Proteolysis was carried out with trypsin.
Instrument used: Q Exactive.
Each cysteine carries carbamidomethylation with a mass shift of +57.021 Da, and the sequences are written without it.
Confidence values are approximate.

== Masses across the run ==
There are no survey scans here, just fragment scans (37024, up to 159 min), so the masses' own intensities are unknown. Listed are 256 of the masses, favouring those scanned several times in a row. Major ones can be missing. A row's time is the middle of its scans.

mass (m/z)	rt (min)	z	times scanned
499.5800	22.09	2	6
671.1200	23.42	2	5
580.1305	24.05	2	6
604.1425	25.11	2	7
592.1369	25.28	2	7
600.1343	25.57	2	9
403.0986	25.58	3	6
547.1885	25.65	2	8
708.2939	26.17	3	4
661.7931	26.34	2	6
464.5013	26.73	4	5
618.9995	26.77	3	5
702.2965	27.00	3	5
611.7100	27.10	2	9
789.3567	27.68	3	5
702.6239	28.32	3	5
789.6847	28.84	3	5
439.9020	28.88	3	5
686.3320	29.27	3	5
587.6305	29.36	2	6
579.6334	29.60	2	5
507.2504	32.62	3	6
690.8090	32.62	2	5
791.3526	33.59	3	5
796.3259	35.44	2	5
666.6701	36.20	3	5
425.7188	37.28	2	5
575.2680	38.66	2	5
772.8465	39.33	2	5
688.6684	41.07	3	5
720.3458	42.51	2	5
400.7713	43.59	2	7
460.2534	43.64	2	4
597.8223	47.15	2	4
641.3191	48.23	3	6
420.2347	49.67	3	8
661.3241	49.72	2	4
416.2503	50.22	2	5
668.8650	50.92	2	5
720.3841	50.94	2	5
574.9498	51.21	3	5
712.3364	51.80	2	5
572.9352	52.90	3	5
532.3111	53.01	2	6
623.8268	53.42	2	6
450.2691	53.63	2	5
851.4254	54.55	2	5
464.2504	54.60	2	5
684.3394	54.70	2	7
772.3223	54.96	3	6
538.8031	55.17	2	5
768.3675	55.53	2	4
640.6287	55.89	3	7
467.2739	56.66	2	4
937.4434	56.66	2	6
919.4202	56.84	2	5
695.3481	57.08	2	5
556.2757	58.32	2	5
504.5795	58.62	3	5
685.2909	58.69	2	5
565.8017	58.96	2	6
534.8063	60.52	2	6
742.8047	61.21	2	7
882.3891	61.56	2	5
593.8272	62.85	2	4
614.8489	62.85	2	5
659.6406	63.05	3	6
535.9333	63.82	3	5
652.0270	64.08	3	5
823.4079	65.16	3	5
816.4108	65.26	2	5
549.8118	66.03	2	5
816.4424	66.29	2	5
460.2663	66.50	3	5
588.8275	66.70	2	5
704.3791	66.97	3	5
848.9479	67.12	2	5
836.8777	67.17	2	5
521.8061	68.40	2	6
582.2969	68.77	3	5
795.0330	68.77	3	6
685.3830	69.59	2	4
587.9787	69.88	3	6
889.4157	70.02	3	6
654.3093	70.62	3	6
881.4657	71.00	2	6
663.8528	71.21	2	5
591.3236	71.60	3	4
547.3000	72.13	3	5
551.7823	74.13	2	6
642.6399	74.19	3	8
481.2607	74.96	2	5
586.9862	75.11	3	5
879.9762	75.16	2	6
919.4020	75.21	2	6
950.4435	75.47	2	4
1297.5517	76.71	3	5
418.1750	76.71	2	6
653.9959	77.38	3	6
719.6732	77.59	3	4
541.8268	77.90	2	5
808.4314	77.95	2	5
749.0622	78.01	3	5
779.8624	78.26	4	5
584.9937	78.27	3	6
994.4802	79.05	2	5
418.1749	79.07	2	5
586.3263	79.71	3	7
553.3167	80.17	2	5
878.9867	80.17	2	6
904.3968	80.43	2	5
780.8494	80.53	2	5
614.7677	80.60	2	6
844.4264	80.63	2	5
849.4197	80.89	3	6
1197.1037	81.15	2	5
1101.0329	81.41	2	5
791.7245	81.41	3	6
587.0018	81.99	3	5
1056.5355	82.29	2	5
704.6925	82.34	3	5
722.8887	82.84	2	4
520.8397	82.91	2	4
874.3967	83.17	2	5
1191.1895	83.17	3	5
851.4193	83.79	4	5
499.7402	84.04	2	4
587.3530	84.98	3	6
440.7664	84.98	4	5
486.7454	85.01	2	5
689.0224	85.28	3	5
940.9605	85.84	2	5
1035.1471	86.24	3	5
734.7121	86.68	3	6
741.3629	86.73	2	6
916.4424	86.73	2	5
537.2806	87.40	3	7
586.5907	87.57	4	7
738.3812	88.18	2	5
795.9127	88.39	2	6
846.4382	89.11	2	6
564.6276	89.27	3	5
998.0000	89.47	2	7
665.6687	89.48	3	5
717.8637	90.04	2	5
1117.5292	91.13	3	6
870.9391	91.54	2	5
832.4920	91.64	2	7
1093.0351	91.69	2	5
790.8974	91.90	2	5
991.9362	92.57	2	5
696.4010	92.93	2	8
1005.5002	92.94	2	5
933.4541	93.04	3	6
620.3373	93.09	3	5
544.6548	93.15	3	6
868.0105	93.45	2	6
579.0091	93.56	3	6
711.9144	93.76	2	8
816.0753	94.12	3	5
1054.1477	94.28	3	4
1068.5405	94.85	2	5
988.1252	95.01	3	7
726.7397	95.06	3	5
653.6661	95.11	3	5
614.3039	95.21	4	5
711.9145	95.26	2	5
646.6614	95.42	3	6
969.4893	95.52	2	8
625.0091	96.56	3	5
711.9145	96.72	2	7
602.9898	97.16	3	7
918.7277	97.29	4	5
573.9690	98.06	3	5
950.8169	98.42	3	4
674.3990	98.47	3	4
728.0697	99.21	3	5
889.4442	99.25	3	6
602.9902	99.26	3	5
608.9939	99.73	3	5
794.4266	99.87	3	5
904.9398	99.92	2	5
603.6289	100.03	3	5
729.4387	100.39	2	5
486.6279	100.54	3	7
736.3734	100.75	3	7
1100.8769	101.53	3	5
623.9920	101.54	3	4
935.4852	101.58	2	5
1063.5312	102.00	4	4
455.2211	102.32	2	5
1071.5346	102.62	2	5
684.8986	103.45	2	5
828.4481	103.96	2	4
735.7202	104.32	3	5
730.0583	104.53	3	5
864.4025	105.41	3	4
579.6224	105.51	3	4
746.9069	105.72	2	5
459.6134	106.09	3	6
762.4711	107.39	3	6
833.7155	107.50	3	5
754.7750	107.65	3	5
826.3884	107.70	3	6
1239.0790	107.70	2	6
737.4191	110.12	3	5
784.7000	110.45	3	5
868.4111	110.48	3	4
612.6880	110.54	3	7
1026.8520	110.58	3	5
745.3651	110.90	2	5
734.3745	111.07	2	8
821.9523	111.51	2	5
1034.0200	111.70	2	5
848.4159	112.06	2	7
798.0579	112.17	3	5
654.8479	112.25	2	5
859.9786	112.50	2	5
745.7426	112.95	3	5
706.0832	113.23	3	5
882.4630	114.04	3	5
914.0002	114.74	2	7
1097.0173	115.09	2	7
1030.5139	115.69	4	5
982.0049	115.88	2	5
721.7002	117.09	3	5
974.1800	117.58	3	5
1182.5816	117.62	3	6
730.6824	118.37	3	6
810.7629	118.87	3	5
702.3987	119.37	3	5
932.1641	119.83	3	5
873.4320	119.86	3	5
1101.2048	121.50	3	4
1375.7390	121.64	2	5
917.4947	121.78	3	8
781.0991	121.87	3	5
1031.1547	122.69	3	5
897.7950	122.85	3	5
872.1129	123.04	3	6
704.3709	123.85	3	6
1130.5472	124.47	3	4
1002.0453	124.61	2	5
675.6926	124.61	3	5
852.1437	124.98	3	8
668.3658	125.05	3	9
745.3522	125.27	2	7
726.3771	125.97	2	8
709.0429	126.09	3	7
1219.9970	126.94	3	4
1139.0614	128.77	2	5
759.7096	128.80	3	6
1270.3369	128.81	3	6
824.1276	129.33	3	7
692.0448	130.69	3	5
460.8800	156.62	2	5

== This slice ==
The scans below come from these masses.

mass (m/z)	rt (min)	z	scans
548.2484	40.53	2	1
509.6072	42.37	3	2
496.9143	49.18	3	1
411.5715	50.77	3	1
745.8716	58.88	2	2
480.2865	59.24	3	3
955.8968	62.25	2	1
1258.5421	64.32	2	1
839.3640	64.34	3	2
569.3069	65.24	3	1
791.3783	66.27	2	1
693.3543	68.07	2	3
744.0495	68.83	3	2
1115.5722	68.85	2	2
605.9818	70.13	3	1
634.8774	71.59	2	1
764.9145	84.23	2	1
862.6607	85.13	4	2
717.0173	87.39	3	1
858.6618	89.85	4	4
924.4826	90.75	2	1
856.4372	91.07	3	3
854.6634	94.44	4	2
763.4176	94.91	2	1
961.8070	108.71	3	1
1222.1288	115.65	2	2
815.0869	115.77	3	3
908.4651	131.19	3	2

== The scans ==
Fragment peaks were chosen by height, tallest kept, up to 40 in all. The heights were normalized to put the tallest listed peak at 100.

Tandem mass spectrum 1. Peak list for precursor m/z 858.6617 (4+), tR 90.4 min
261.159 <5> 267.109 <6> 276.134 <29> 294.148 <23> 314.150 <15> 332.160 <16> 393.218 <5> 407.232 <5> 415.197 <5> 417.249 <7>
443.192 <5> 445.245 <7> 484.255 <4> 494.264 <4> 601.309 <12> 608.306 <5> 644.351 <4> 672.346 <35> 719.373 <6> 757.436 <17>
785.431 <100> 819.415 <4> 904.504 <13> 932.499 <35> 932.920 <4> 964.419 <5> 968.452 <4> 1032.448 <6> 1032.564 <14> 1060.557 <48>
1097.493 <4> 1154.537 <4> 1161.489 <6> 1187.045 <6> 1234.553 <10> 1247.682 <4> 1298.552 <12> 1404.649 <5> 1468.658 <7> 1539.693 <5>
Ranking:
1. FRAPEALFQPSFLGMEAAGIHETCYNSIM(+15.99)K (prob. 99%)
Fragment ions:
294.148  y2
407.232  y3
494.264  y4
608.306  y5
1032.448  y8
1161.489  y9
1298.552  y10
1468.658  y12
1539.693  y13
964.419  y17^2
601.309  b5
672.346  b6
785.431  b7
393.218  b7^2
932.499  b8
1060.557  b9
968.452  y8-64
1097.493  y9-64
1234.553  y10-64
1404.649  y12-64
644.351  a6
757.436  a7
904.504  a8
1032.564  a9
261.159  internal LF
267.109  internal HE
276.134  internal FQ
314.150  internal PSF-18
332.160  internal PSF
445.245  internal PSFL

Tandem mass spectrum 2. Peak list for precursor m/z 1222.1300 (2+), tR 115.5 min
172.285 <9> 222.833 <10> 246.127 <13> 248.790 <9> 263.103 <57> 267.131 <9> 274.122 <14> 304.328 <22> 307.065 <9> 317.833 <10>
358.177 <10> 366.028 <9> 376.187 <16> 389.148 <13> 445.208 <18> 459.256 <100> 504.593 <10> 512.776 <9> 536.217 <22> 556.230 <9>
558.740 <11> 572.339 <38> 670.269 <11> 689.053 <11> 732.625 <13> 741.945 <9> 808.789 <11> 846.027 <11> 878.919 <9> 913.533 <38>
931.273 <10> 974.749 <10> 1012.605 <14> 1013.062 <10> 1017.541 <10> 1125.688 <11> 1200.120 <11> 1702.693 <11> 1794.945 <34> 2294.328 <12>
Ranking:
1. DFICLPDDDNLLVILDIPSQK (prob. 90%)
Fragment ions:
459.256  y4
572.339  y5
913.533  y8
1012.605  y9
1125.688  y10
1794.945  y16
263.103  b2
376.187  b3
536.217  b4
358.177  b3-18
246.127  internal IC-28
274.122  internal IC
670.269  internal PDDDNL

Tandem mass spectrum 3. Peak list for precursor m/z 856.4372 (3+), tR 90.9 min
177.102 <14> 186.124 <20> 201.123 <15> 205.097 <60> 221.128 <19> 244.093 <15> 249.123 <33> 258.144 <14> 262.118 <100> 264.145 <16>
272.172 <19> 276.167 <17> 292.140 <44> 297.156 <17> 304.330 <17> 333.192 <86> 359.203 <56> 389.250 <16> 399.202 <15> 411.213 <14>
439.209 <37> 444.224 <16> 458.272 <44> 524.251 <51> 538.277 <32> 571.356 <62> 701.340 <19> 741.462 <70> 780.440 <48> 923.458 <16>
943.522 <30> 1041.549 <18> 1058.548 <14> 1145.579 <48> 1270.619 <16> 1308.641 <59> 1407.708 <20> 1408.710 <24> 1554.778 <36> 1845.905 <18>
Ranking:
1. FGGVTFLPGHFVYSDSDGIIVSPR (prob. 99%)
Fragment ions:
272.172  y2
359.203  y3
458.272  y4
571.356  y5
741.462  y7
943.522  y9
1058.548  y10
1145.579  y11
1308.641  y12
1407.708  y13
1554.778  y14
1845.905  y17
923.458  y17^2
205.097  b2
262.118  b3
221.128  y4-17^2
444.224  b5-18
177.102  a2
201.123  internal VT
249.123  internal TF
258.144  internal GVT
292.140  internal PGH
439.209  internal PGHF
538.277  internal PGHFV
701.340  internal PGHFVY
1408.710  y13 isotope

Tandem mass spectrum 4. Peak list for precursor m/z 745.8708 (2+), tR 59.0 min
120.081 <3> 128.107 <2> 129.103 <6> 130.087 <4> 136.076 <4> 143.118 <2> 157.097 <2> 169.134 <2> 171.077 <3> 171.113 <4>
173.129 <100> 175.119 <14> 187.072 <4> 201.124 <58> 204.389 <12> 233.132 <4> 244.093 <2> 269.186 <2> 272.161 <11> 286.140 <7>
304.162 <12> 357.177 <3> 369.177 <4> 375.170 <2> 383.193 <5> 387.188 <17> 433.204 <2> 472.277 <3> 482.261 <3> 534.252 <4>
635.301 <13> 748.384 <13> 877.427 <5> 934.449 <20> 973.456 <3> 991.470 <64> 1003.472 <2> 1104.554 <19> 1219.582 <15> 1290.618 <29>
Ranking:
1. TVADLGGELTTEER (prob. 99%)
Fragment ions:
175.119  y1
304.162  y2
433.204  y3
534.252  y4
635.301  y5
748.384  y6
877.427  y7
934.449  y8
991.470  y9
1104.554  y10
1219.582  y11
1290.618  y12
201.124  b2
272.161  b3
387.188  b4
973.456  y9-18
369.177  b4-18
482.261  b5-18
173.129  a2
143.118  internal VA-28
171.113  internal VA
187.072  internal AD
244.093  internal GGE
286.140  internal VAD
357.177  internal ADLG

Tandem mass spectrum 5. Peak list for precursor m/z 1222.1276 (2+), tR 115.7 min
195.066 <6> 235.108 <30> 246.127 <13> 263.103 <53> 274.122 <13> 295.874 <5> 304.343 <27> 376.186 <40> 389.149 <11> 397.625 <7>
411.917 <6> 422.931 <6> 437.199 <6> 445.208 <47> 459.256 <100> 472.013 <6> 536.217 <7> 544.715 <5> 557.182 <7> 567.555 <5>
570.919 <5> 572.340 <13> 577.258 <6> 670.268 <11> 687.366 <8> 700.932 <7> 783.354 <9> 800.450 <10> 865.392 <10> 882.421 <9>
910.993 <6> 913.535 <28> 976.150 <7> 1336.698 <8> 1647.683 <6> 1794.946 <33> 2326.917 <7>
The same precursor as scan 2 and at about the same time. The peaks in common include that scan's b2, b3, b4, y4, y5, y8 and y16.
Ranking:
1. DFICLPDDDNLLVILDIPSQK (prob. 90%)
Fragment ions:
459.256  y4
572.340  y5
687.366  y6
800.450  y7
913.535  y8
1794.946  y16
263.103  b2
376.186  b3
536.217  b4
235.108  a2
246.127  internal IC-28
274.122  internal IC
557.182  internal PDDDN
670.268  internal PDDDNL

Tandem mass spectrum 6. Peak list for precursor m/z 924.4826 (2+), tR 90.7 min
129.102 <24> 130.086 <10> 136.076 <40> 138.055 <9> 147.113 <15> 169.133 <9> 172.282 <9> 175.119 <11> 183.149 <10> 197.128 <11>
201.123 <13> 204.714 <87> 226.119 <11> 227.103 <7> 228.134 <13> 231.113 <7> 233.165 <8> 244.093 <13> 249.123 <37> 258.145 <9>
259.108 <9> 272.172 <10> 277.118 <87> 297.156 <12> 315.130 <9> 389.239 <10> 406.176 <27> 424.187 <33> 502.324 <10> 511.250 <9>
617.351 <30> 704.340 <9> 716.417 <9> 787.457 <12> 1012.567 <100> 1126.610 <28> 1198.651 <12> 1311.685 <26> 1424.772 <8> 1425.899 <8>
Ranking:
1. EFFLNANPQAVDLLEK (prob. 99%)
Fragment ions:
147.113  y1
389.239  y3
502.324  y4
617.351  y5
716.417  y6
787.457  y7
1012.567  y9
1126.610  y10
1311.685  y12
1424.772  y13
277.118  b2
424.187  b3
129.102  y1-18
130.086  y1-17
258.145  y2-18
259.108  b2-18
406.176  b3-18
704.340  b6-18
249.123  a2
226.119  internal PQ
228.134  internal LN
297.156  internal PQA
511.250  internal PQAVD

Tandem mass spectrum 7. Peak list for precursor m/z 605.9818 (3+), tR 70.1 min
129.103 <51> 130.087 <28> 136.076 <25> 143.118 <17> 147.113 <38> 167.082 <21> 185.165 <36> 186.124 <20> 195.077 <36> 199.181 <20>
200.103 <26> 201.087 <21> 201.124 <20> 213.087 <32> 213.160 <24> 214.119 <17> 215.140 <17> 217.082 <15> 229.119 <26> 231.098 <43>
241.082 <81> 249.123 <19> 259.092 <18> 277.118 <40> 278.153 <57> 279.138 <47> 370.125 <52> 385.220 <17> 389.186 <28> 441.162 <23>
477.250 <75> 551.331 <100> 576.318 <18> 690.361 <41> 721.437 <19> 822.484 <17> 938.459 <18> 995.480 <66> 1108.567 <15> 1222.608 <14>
Ranking:
1. EEEAIRLDGLNVAQMK (prob. 90%)
Fragment ions:
147.113  y1
278.153  y2
477.250  y4
576.318  y5
690.361  y6
259.092  b2
129.103  y1-18
130.087  y1-17
389.186  y3-17
241.082  b2-18
370.125  b3-18
441.162  b4-18
938.459  b8-18
995.480  b9-18
1108.567  b10-18
1222.608  b11-18
231.098  a2
186.124  internal NV-28
200.103  internal AQ
201.087  internal EA
201.124  internal LD-28
214.119  internal NV
229.119  internal LD
385.220  internal RLD

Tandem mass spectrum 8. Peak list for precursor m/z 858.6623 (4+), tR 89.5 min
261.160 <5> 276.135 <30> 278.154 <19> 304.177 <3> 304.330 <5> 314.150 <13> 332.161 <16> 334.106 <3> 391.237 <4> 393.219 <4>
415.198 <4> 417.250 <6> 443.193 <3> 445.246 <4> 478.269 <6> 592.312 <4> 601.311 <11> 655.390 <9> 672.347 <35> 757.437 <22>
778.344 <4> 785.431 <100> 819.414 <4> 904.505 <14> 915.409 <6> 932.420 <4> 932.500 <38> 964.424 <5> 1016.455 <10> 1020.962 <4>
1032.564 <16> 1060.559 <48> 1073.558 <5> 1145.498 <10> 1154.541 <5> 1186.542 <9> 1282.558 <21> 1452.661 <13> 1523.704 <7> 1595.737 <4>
The same precursor as scan 1. A modification may sit on another residue here, which would move the fragments between the two sites. Shared peaks include scan 1's b5, b6, b7, b7^2, b8, b9 and y17^2.
Ranking:
1. FRAPEALFQPSFLGM(+15.99)EAAGIHETCYNSIMK (prob. 99%)
Fragment ions:
278.154  y2
391.237  y3
478.269  y4
592.312  y5
915.409  y7
1016.455  y8
1145.498  y9
1282.558  y10
1452.661  y12
1523.704  y13
964.424  y17^2
1020.962  y18^2
1186.542  y21^2
304.177  b2
601.311  b5
672.347  b6
785.431  b7
393.219  b7^2
932.500  b8
1060.559  b9
932.420  y17-64^2
1154.541  y21-64^2
757.437  a7
904.505  a8
1032.564  a9
261.160  internal LF
276.135  internal FQ
314.150  internal PSF-18
332.161  internal PSF
334.106  internal GM(+15.99)E
445.246  internal PSFL

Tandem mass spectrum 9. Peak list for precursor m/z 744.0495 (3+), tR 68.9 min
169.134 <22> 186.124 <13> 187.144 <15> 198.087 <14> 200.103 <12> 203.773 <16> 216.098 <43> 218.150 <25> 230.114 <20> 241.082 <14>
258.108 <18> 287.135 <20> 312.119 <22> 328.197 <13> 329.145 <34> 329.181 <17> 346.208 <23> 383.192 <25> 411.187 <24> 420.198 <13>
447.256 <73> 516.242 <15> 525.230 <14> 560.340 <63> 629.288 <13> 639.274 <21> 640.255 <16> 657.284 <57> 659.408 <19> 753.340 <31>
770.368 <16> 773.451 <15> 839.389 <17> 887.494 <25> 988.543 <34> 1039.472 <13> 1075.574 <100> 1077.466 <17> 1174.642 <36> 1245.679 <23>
Ranking:
1. QEAVDNLSQAVSTNNVLTQAK (prob. 99%)
Fragment ions:
218.150  y2
346.208  y3
447.256  y4
560.340  y5
659.408  y6
773.451  y7
887.494  y8
988.543  y9
1075.574  y10
1174.642  y11
1245.679  y12
258.108  b2
329.145  b3
657.284  b6
770.368  b7
328.197  y3-18
329.181  y3-17
241.082  b2-17
312.119  b3-17
411.187  b4-17
525.230  b5-18
639.274  b6-18
640.255  b6-17
753.340  b7-17
839.389  b8-18
1039.472  b10-17
230.114  a2
629.288  a6
198.087  internal SQ-18
200.103  internal QA
216.098  internal SQ
287.135  internal SQA

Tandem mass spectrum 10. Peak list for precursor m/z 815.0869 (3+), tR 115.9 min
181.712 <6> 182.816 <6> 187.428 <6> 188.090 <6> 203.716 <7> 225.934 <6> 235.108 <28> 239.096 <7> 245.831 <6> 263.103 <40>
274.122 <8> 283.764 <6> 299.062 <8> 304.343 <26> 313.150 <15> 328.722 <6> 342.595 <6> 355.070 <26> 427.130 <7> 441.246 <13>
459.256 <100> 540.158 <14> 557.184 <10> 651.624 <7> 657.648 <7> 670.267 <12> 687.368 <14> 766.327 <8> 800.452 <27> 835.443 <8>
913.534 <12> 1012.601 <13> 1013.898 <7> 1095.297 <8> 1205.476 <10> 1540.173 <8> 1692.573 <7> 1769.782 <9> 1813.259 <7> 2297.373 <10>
Same neutral mass as scan 5, at another charge and at about the same time. The peaks in common include that scan's b2, y4, y6, y7 and y8.
Ranking:
1. DFICLPDDDNLLVILDIPSQK (prob. 90%)
Fragment ions:
459.256  y4
687.368  y6
800.452  y7
913.534  y8
1012.601  y9
263.103  b2
1205.476  b10
441.246  y4-18
235.108  a2
274.122  internal IC
313.150  internal PSQ
557.184  internal PDDDN
670.267  internal PDDDNL

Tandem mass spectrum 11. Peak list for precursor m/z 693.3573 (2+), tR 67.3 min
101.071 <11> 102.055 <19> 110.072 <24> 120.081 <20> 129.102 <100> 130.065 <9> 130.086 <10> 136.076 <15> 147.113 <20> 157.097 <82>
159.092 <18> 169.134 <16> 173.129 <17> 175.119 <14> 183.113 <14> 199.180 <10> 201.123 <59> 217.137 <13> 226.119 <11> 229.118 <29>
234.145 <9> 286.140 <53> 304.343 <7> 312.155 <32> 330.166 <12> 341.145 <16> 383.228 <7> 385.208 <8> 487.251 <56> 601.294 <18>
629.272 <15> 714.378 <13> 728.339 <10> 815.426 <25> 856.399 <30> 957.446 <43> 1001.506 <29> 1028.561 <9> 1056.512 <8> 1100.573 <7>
Ranking:
1. GVEVWTLNPQDK (prob. 99%)
Fragment ions:
147.113  y1
487.251  y4
601.294  y5
714.378  y6
815.426  y7
1001.506  y8
1100.573  y9
157.097  b2
286.140  b3
385.208  b4
130.086  y1-17
129.102  a2
201.123  internal VE-28
226.119  internal PQ
229.118  internal VE
341.145  internal PQD
101.071  imm(Q)
102.055  imm(E)
159.092  imm(W)

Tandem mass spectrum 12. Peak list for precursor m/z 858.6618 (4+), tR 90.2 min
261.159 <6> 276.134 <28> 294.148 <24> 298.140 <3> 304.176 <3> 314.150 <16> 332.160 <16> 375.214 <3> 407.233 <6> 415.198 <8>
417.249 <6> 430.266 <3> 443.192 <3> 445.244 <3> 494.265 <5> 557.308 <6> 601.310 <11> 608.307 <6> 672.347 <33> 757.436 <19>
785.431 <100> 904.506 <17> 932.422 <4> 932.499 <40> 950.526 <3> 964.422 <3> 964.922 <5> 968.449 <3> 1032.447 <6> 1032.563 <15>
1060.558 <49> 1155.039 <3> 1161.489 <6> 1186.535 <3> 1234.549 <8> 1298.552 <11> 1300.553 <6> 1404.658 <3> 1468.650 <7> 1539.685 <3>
Same precursor as scan 1 and at about the same time. The peaks in common include scan 1's y4, y5, y8, y9, y10, y12, y13 and y17^2.
Ranking:
1. FRAPEALFQPSFLGMEAAGIHETCYNSIM(+15.99)K (prob. 99%)
Fragment ions:
294.148  y2
407.233  y3
494.265  y4
608.307  y5
1032.447  y8
1161.489  y9
1298.552  y10
1468.650  y12
1539.685  y13
964.422  y17^2
1186.535  y21^2
304.176  b2
375.214  b3
601.310  b5
672.347  b6
785.431  b7
932.499  b8
1060.558  b9
430.266  y4-64
968.449  y8-64
1234.549  y10-64
1404.658  y12-64
932.422  y17-64^2
757.436  a7
904.506  a8
1032.563  a9
261.159  internal LF
276.134  internal FQ
298.140  internal APE
314.150  internal PSF-18
332.160  internal PSF
445.244  internal PSFL
964.922  y17^2 isotope

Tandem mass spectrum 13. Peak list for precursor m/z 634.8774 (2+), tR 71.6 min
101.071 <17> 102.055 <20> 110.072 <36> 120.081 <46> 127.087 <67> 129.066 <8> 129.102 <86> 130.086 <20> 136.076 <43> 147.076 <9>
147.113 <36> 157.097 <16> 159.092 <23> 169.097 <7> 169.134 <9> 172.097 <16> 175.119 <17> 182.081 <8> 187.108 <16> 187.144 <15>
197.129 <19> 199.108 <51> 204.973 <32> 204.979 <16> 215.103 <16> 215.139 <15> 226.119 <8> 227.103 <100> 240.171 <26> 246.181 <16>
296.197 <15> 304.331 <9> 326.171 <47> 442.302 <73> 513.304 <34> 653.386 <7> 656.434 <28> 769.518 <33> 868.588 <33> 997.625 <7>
Ranking:
1. SSPEVLTIPVVK (prob. 99%)
Fragment ions:
147.113  y1
246.181  y2
442.302  y4
656.434  y6
769.518  y7
868.588  y8
997.625  y9
129.102  y1-18
130.086  y1-17
147.076  a2
296.197  internal PVV
326.171  internal PEV
653.386  internal PEVLTI
102.055  imm(E)

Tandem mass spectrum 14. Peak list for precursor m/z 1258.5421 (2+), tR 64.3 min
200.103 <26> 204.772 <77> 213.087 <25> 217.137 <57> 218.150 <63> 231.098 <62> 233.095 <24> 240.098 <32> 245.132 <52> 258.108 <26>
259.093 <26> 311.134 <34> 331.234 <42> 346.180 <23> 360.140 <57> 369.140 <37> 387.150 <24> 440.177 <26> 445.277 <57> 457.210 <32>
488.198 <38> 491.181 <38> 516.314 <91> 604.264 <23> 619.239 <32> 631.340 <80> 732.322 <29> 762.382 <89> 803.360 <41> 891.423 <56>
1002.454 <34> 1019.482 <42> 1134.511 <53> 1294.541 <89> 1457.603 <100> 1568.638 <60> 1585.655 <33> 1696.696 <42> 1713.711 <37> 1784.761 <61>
Ranking:
1. IMTEEQAQQYCDQEMDANLAK (prob. 99%)
Fragment ions:
218.150  y2
331.234  y3
445.277  y4
516.314  y5
631.340  y6
762.382  y7
891.423  y8
1019.482  y9
1134.511  y10
1294.541  y11
1457.603  y12
1585.655  y13
1713.711  y14
1784.761  y15
245.132  b2
346.180  b3
604.264  b5
732.322  b6
803.360  b7
1002.454  y9-17
1568.638  y13-17
1696.696  y14-17
457.210  b4-18
217.137  a2
200.103  internal QA
213.087  internal TE-18
231.098  internal TE
233.095  internal MT
240.098  internal EQ-18
258.108  internal EQ
259.093  internal EE
360.140  internal TEE
369.140  internal EEQ-18
387.150  internal EEQ
488.198  internal TEEQ
491.181  internal MTEE

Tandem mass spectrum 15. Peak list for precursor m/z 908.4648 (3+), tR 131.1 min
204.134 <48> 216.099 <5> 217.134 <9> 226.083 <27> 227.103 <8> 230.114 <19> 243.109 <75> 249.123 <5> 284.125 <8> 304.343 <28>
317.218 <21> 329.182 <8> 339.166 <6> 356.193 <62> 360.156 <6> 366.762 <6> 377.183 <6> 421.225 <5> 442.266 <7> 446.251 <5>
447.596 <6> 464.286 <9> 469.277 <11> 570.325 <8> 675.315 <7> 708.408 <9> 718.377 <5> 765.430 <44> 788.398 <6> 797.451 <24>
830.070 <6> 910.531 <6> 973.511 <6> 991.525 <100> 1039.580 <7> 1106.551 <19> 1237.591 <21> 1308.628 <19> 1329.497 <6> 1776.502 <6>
Ranking:
1. NQLLTNILEFTQAMDPEGPFFLGK (prob. 99%)
Fragment ions:
204.134  y2
317.218  y3
464.286  y4
708.408  y6
765.430  y7
991.525  y9
1106.551  y10
1237.591  y11
1308.628  y12
243.109  b2
356.193  b3
469.277  b4
570.325  b5
797.451  b7
910.531  b8
1039.580  b9
973.511  y9-18
226.083  b2-17
339.166  b3-17
216.099  internal TN
227.103  internal PE
230.114  internal TQ
249.123  internal FT
284.125  internal PEG
329.182  internal LTN
377.183  internal FTQ
442.266  internal LLTN
675.315  internal PEGPFF

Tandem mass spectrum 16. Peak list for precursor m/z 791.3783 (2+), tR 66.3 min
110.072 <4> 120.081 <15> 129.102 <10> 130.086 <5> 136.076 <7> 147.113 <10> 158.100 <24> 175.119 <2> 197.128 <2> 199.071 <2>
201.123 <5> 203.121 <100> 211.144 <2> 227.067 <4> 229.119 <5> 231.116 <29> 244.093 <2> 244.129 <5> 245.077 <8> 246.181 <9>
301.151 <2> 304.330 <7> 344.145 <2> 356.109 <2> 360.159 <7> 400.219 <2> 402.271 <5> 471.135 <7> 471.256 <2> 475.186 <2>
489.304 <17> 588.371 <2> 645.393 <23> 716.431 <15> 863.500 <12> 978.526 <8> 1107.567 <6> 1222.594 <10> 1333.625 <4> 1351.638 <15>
Ranking:
1. MVEDEDFAGVSGVVK (prob. 99%)
Fragment ions:
147.113  y1
246.181  y2
402.271  y4
489.304  y5
588.371  y6
645.393  y7
716.431  y8
863.500  y9
978.526  y10
1107.567  y11
1222.594  y12
1351.638  y13
231.116  b2
360.159  b3
475.186  b4
129.102  y1-18
130.086  y1-17
1333.625  y13-18
203.121  a2
201.123  internal VE-28
227.067  internal ED-18
229.119  internal VE
244.129  internal GVS
245.077  internal ED
301.151  internal GVSG
344.145  internal VED
120.081  imm(F)

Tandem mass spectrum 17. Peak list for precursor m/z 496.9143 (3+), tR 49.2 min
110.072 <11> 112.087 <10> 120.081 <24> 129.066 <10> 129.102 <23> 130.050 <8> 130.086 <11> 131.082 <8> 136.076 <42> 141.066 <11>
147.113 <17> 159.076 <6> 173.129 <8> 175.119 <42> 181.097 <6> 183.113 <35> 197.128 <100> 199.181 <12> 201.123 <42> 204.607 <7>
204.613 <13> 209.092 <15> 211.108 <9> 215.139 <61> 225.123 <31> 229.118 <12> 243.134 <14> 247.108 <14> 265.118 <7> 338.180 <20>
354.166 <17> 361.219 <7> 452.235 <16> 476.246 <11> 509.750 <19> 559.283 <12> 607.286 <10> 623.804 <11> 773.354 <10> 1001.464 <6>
Ranking:
1. ELEVDLDNETRR (prob. 99%)
Fragment ions:
175.119  y1
338.180  y5^2
452.235  y7^2
509.750  y8^2
559.283  y9^2
623.804  y10^2
243.134  b2
773.354  y6-17
1001.464  y8-17
225.123  b2-18
354.166  b3-18
215.139  a2
112.087  imm(R-17)

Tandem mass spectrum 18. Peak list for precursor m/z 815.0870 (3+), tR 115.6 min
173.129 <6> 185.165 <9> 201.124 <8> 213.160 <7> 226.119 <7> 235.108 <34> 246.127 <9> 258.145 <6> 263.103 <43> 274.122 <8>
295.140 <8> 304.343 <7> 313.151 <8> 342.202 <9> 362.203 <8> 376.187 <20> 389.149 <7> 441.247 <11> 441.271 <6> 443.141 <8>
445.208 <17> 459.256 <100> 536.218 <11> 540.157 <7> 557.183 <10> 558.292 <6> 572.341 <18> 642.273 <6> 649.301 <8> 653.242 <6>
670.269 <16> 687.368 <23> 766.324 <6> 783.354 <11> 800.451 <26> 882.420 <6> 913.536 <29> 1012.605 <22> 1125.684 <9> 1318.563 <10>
Same precursor as scan 10 and at about the same time. The peaks in common include that scan's b2, y4, y6, y7, y8 and y9.
Ranking:
1. DFICLPDDDNLLVILDIPSQK (prob. 99%)
Fragment ions:
362.203  y3
459.256  y4
572.341  y5
687.368  y6
800.451  y7
913.536  y8
1012.605  y9
1125.684  y10
263.103  b2
376.187  b3
536.218  b4
649.301  b5
1318.563  b11
258.145  y2-17
441.247  y4-18
235.108  a2
185.165  internal LV-28
213.160  internal LV
246.127  internal IC-28
274.122  internal IC
295.140  internal PSQ-18
313.151  internal PSQ
342.202  internal ILD
441.271  internal VILD
443.141  internal PDDD
557.183  internal PDDDN
670.269  internal PDDDNL

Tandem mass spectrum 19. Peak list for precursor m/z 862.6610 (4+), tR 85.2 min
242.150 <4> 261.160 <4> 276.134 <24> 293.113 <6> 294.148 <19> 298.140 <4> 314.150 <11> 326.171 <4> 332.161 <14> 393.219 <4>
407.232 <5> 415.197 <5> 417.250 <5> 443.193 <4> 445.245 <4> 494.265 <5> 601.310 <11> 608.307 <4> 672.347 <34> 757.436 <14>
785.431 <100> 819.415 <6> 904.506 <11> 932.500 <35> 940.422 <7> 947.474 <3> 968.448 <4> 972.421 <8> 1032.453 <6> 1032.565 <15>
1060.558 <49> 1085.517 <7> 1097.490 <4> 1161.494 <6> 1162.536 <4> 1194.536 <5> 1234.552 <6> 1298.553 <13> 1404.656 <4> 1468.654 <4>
Against scan 8, the neutral mass is about 15.99 Da heavier. Shared peaks include scan 8's b5, b6, b7, b7^2, b8 and b9. Moved by the same mass: scan 8's y2 to 294.148, y3 to 407.232, y4 to 494.265, y5 to 608.307, y8 to 1032.453.
Ranking:
1. FRAPEALFQPSFLGM(+15.99)EAAGIHETCYNSIM(+15.99)K (prob. 90%)
Fragment ions:
294.148  y2
407.232  y3
494.265  y4
608.307  y5
1032.453  y8
1161.494  y9
1298.553  y10
1468.654  y12
972.421  y17^2
1194.536  y21^2
601.310  b5
672.347  b6
785.431  b7
393.219  b7^2
932.500  b8
1060.558  b9
968.448  y8-64
1097.490  y9-64
1234.552  y10-64
1404.656  y12-64
940.422  y17-64^2
1162.536  y21-64^2
757.436  a7
904.506  a8
1032.565  a9
242.150  internal AGI
261.160  internal LF
276.134  internal FQ
298.140  internal APE
314.150  internal PSF-18
332.161  internal PSF
445.245  internal PSFL

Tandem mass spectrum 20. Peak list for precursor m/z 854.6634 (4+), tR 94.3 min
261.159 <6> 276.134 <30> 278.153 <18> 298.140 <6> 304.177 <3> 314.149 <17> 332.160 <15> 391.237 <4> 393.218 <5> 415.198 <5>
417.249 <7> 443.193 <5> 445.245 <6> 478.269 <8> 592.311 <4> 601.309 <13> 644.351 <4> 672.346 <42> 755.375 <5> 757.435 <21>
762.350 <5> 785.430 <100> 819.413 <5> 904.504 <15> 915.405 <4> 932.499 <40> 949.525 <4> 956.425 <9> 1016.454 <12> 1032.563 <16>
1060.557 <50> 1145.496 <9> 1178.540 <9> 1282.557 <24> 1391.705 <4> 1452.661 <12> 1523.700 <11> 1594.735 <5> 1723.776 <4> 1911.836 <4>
Relative to scan 1, the neutral mass is about 15.99 Da lighter. Recurring here: scan 1's b5, b6, b7, b7^2, b8 and b9. Moved by the same mass: that scan's y2 to 278.153, y3 to 391.237, y4 to 478.269, y5 to 592.311, y8 to 1016.454.
Ranking:
1. FRAPEALFQPSFLGMEAAGIHETCYNSIMK (prob. 99%)
Fragment ions:
278.153  y2
391.237  y3
478.269  y4
592.311  y5
755.375  y6
915.405  y7
1016.454  y8
1145.496  y9
1282.557  y10
1452.661  y12
1523.700  y13
762.350  y13^2
1594.735  y14
1723.776  y15
1911.836  y17
956.425  y17^2
1178.540  y21^2
304.177  b2
601.309  b5
672.346  b6
785.430  b7
393.218  b7^2
932.499  b8
1060.557  b9
1391.705  b12
644.351  a6
757.435  a7
904.504  a8
1032.563  a9
261.159  internal LF
276.134  internal FQ
298.140  internal APE
314.149  internal PSF-18
332.160  internal PSF
445.245  internal PSFL

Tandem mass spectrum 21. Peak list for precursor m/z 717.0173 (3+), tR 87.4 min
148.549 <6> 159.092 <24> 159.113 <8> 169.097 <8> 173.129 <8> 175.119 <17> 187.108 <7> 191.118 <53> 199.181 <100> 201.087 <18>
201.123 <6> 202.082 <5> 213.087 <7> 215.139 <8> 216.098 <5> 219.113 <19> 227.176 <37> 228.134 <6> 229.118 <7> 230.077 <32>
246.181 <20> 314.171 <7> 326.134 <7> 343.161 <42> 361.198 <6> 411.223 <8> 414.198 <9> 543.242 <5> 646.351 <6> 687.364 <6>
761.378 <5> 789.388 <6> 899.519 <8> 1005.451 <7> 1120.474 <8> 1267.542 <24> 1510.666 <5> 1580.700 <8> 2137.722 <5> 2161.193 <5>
Ranking:
1. ILNDLAEIFDEDDRDEVK (prob. 90%)
Fragment ions:
246.181  y2
646.351  y5
761.378  y6
1005.451  y8
1120.474  y9
1267.542  y10
1580.700  y13
227.176  b2
199.181  a2
314.171  internal LAE
343.161  internal LND
414.198  internal NDLA

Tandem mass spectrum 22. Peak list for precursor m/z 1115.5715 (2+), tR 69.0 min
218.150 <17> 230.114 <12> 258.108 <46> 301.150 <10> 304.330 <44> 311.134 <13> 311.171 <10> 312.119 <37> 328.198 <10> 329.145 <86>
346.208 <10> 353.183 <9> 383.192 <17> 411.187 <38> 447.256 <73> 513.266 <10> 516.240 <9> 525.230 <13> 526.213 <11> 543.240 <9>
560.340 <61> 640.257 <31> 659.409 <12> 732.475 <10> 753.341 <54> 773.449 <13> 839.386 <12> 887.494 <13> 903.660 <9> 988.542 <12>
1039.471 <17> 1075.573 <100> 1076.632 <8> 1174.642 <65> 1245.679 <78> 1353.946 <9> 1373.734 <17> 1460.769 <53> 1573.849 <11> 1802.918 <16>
Same neutral mass as scan 9, in a different charge state and at about the same time. The peaks in common include scan 9's y5, y6, y7, y8, y9, y10, y11 and y12.
Ranking:
1. QEAVDNLSQAVSTNNVLTQAK (prob. 99%)
Fragment ions:
218.150  y2
346.208  y3
447.256  y4
560.340  y5
659.409  y6
773.449  y7
887.494  y8
988.542  y9
1075.573  y10
1174.642  y11
1245.679  y12
1373.734  y13
1460.769  y14
1573.849  y15
1802.918  y17
258.108  b2
329.145  b3
543.240  b5
328.198  y3-18
311.134  b3-18
312.119  b3-17
411.187  b4-17
525.230  b5-18
526.213  b5-17
640.257  b6-17
753.341  b7-17
839.386  b8-18
1039.471  b10-17
230.114  a2
301.150  a3

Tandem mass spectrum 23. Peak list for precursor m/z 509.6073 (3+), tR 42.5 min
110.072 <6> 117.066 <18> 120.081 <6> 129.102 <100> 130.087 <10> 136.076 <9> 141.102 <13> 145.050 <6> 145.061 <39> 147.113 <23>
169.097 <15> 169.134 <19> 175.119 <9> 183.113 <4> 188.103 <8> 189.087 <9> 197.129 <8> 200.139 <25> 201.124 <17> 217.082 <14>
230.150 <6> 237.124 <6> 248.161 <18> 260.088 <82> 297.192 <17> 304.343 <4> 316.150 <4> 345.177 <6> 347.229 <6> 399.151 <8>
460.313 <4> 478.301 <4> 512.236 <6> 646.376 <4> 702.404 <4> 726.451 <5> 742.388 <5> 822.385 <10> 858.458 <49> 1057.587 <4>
Ranking:
1. SGDLPAKPDGEIVTK (prob. 99%)
Fragment ions:
147.113  y1
248.161  y2
347.229  y3
460.313  y4
646.376  y6
858.458  y8
1057.587  y10
145.061  b2
260.088  b3
129.102  y1-18
130.087  y1-17
230.150  y2-18
117.066  a2
141.102  internal PA-28
169.097  internal PA
183.113  internal VT-18
200.139  internal AK
201.124  internal VT
297.192  internal PAK
399.151  internal PDGE
512.236  internal PDGEI

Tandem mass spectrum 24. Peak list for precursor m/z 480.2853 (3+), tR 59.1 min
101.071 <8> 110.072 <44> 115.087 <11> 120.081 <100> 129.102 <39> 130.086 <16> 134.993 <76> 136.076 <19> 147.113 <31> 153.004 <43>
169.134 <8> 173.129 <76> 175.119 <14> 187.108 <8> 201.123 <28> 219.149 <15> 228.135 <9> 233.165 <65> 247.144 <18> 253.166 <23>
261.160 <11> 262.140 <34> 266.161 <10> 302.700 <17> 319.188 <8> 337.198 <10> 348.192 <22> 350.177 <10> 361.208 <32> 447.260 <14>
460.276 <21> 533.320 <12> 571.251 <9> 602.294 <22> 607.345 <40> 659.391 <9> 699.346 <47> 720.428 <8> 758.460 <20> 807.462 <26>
Ranking:
1. HKAPVVSIFVVDK (prob. 99%)
Fragment ions:
147.113  y1
262.140  y2
361.208  y3
460.276  y4
607.345  y5
720.428  y6
807.462  y7
266.161  b2
337.198  b3
533.320  b5
129.102  y1-18
130.086  y1-17
319.188  b3-18
348.192  internal SIF
447.260  internal VSIF
110.072  imm(H)
120.081  imm(F)

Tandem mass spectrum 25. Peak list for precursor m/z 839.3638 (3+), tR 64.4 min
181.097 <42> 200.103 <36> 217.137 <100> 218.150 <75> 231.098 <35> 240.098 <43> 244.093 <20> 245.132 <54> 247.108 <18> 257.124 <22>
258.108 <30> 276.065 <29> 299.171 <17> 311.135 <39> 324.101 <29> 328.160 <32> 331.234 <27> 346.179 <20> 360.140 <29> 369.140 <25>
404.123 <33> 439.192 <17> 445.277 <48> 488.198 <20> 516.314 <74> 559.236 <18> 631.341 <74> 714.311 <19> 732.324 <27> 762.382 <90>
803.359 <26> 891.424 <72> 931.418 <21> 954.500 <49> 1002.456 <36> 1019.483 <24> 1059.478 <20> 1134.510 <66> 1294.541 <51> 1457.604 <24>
Same neutral mass as scan 14, at another charge and at about the same time. Shared peaks include that scan's y5, y6, y7, y8, y9, y10, y11 and y12.
Ranking:
1. IMTEEQAQQYCDQEMDANLAK (prob. 99%)
Fragment ions:
218.150  y2
331.234  y3
445.277  y4
516.314  y5
631.341  y6
762.382  y7
891.424  y8
1019.483  y9
1134.510  y10
1294.541  y11
1457.604  y12
245.132  b2
346.179  b3
732.324  b6
803.359  b7
931.418  b8
1059.478  b9
1002.456  y9-17
714.311  b6-18
217.137  a2
200.103  internal QA
231.098  internal TE
240.098  internal EQ-18
244.093  internal DQ
257.124  internal QQ
258.108  internal EQ
276.065  internal CD
299.171  internal ANL
324.101  internal YC
328.160  internal QAQ
360.140  internal TEE
404.123  internal CDQ
488.198  internal TEEQ

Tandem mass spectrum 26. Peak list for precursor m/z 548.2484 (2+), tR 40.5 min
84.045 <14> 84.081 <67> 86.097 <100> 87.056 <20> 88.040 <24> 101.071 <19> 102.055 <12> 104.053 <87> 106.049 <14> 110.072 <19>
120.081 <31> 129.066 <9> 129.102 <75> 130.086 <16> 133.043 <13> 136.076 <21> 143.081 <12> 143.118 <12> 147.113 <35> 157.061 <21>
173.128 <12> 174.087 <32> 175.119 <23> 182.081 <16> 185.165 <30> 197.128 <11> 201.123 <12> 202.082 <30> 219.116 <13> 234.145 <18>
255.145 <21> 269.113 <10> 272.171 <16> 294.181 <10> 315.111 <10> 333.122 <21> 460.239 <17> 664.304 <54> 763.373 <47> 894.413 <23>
Ranking:
1. NSMVDYNPR (prob. 99%)
Fragment ions:
175.119  y1
272.171  y2
664.304  y5
763.373  y6
894.413  y7
202.082  b2
333.122  b3
255.145  y2-17
315.111  b3-18
87.056  a1
174.087  a2
88.040  imm(D)
104.053  imm(M)
136.076  imm(Y)

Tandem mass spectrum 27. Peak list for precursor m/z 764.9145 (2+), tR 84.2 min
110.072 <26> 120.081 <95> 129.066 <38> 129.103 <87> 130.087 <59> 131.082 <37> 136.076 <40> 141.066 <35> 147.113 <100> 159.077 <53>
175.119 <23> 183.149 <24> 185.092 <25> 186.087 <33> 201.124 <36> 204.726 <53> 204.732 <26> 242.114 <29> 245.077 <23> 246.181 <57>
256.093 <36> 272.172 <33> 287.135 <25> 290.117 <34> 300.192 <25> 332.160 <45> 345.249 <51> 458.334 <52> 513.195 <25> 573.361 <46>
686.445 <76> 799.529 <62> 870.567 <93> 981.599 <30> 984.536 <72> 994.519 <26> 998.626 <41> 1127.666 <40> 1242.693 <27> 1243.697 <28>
Ranking:
1. GAGTDEQALIDIVVK (prob. 99%)
Fragment ions:
147.113  y1
246.181  y2
345.249  y3
458.334  y4
573.361  y5
686.445  y6
799.529  y7
870.567  y8
998.626  y9
1127.666  y10
1242.693  y11
129.066  b2
186.087  b3
287.135  b4
129.103  y1-18
130.087  y1-17
981.599  y9-17
513.195  b6-18
131.082  internal GT-28
141.066  internal GT-18
159.077  internal GT
245.077  internal DE
1243.697  y11 isotope

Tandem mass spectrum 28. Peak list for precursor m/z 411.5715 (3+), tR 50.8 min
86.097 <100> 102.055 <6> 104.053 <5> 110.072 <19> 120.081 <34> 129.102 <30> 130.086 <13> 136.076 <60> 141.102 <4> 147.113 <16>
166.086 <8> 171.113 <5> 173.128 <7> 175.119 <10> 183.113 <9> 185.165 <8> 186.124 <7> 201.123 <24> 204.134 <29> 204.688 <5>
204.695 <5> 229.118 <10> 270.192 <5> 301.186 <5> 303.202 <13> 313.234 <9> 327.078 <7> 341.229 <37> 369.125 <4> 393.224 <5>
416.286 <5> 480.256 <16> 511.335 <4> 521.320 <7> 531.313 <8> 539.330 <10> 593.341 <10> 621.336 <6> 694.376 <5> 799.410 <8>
Ranking:
1. RLAPTYDLVGK (prob. 99%)
Fragment ions:
147.113  y1
204.134  y2
303.202  y3
416.286  y4
531.313  y5
694.376  y6
270.192  b2
341.229  b3
539.330  b5
129.102  y1-18
130.086  y1-17
186.124  y2-18
521.320  b5-18
799.410  b7-18
313.234  a3
511.335  a5
201.123  internal DL-28
229.118  internal DL
86.097  imm(L/I)
136.076  imm(Y)

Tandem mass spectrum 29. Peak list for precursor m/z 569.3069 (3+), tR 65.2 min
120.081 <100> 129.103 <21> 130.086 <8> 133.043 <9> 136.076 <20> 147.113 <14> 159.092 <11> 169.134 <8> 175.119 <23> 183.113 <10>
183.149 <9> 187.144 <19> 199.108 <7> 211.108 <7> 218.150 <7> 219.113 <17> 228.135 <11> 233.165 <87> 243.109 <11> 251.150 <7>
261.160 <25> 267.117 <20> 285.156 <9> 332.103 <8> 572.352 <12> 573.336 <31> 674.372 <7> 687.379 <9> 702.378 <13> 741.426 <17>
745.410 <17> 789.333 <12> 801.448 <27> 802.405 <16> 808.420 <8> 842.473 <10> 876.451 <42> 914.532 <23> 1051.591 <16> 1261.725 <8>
Ranking:
1. INGCPLHLVEPSTLR (prob. 99%)
Fragment ions:
175.119  y1
573.336  y5
702.378  y6
801.448  y7
914.532  y8
1051.591  y9
1261.725  y11
228.135  b2
285.156  b3
211.108  b2-17
332.103  internal NGC
133.043  imm(C(cam))

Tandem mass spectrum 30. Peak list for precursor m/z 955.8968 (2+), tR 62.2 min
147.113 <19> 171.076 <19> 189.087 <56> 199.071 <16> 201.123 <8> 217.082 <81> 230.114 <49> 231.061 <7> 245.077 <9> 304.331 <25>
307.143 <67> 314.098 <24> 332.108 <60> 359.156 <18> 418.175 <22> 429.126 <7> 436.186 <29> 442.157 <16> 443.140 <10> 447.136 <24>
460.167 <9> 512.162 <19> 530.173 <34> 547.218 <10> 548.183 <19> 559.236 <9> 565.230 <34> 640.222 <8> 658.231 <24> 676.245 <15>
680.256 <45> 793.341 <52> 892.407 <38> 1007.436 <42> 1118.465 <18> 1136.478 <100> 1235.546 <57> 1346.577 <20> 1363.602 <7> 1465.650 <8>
Ranking:
1. SEDDTQVEDVLDEECK (prob. 99%)
Fragment ions:
147.113  y1
307.143  y2
436.186  y3
565.230  y4
680.256  y5
793.341  y6
892.407  y7
1007.436  y8
1136.478  y9
1235.546  y10
1363.602  y11
217.082  b2
332.108  b3
447.136  b4
548.183  b5
676.245  b6
418.175  y3-18
547.218  y4-18
199.071  b2-18
314.098  b3-18
429.126  b4-18
530.173  b5-18
658.231  b6-18
189.087  a2
230.114  internal TQ
231.061  internal DD
245.077  internal ED
460.167  internal DDTQ

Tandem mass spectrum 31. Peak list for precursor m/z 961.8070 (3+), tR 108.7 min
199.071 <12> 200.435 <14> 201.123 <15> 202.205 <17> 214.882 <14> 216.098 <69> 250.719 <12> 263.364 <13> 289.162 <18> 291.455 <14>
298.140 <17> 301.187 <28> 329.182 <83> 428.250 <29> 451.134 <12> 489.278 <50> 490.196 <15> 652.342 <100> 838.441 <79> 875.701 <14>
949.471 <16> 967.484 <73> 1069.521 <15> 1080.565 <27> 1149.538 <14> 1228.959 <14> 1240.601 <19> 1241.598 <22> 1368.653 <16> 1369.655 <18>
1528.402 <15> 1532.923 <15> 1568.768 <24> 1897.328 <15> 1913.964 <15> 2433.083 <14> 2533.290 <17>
Ranking:
1. SGAIVGDSAESLEVSIQCLESVYSINR (prob. 90%)
Fragment ions:
289.162  y2
489.278  y4
652.342  y5
838.441  y7
967.484  y8
1080.565  y9
1240.601  y10
1368.653  y11
1568.768  y13
216.098  b3
329.182  b4
428.250  b5
949.471  y8-18
1069.521  b12-18
301.187  a4
201.123  internal SL
490.196  internal CLES
1241.598  y10 isotope
1369.655  y11 isotope

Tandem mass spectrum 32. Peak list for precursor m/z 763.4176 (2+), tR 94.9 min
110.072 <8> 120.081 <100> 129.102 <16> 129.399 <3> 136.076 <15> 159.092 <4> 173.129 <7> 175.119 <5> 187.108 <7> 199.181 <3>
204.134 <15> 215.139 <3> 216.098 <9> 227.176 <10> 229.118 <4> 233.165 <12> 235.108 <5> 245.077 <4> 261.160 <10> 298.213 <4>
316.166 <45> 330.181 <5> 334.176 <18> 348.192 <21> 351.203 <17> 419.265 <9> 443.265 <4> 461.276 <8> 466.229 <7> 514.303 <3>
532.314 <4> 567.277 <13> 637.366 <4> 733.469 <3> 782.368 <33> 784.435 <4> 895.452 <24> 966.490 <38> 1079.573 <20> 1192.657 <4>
Ranking:
1. VSFLLAISQTDFGK (prob. 99%)
Fragment ions:
204.134  y2
351.203  y3
466.229  y4
567.277  y5
782.368  y7
895.452  y8
966.490  y9
1079.573  y10
1192.657  y11
187.108  b2
334.176  b3
129.102  y1-18
316.166  b3-18
199.181  internal LL-28
216.098  internal SQ
227.176  internal LL
233.165  internal FL-28
235.108  internal SF
261.160  internal FL
298.213  internal LLA
330.181  internal SFL-18
348.192  internal SFL
461.276  internal SFLL
120.081  imm(F)

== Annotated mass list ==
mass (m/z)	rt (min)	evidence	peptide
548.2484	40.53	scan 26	NSMVDYNPR
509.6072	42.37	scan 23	SGDLPAKPDGEIVTK
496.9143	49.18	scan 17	ELEVDLDNETRR
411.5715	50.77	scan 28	RLAPTYDLVGK
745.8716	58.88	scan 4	TVADLGGELTTEER
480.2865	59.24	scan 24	HKAPVVSIFVVDK
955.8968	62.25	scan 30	SEDDTQVEDVLDEECK
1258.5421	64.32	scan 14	IMTEEQAQQYCDQEMDANLAK
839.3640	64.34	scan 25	IMTEEQAQQYCDQEMDANLAK
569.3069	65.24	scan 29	INGCPLHLVEPSTLR
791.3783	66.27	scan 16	MVEDEDFAGVSGVVK
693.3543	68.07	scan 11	GVEVWTLNPQDK
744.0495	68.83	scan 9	QEAVDNLSQAVSTNNVLTQAK
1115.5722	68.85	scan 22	QEAVDNLSQAVSTNNVLTQAK
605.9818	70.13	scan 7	EEEAIRLDGLNVAQMK
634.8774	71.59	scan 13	SSPEVLTIPVVK
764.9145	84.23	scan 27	GAGTDEQALIDIVVK
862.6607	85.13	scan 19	FRAPEALFQPSFLGM(+15.99)EAAGIHETCYNSIM(+15.99)K
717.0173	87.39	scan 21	ILNDLAEIFDEDDRDEVK
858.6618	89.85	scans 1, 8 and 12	FRAPEALFQPSFLGM(+15.99)EAAGIHETCYNSIMK
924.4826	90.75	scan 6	EFFLNANPQAVDLLEK
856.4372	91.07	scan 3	FGGVTFLPGHFVYSDSDGIIVSPR
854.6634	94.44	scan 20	FRAPEALFQPSFLGMEAAGIHETCYNSIMK
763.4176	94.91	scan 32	VSFLLAISQTDFGK
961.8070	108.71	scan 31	SGAIVGDSAESLEVSIQCLESVYSINR
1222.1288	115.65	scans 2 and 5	DFICLPDDDNLLVILDIPSQK
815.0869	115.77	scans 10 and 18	DFICLPDDDNLLVILDIPSQK
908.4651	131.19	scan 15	NQLLTNILEFTQAMDPEGPFFLGK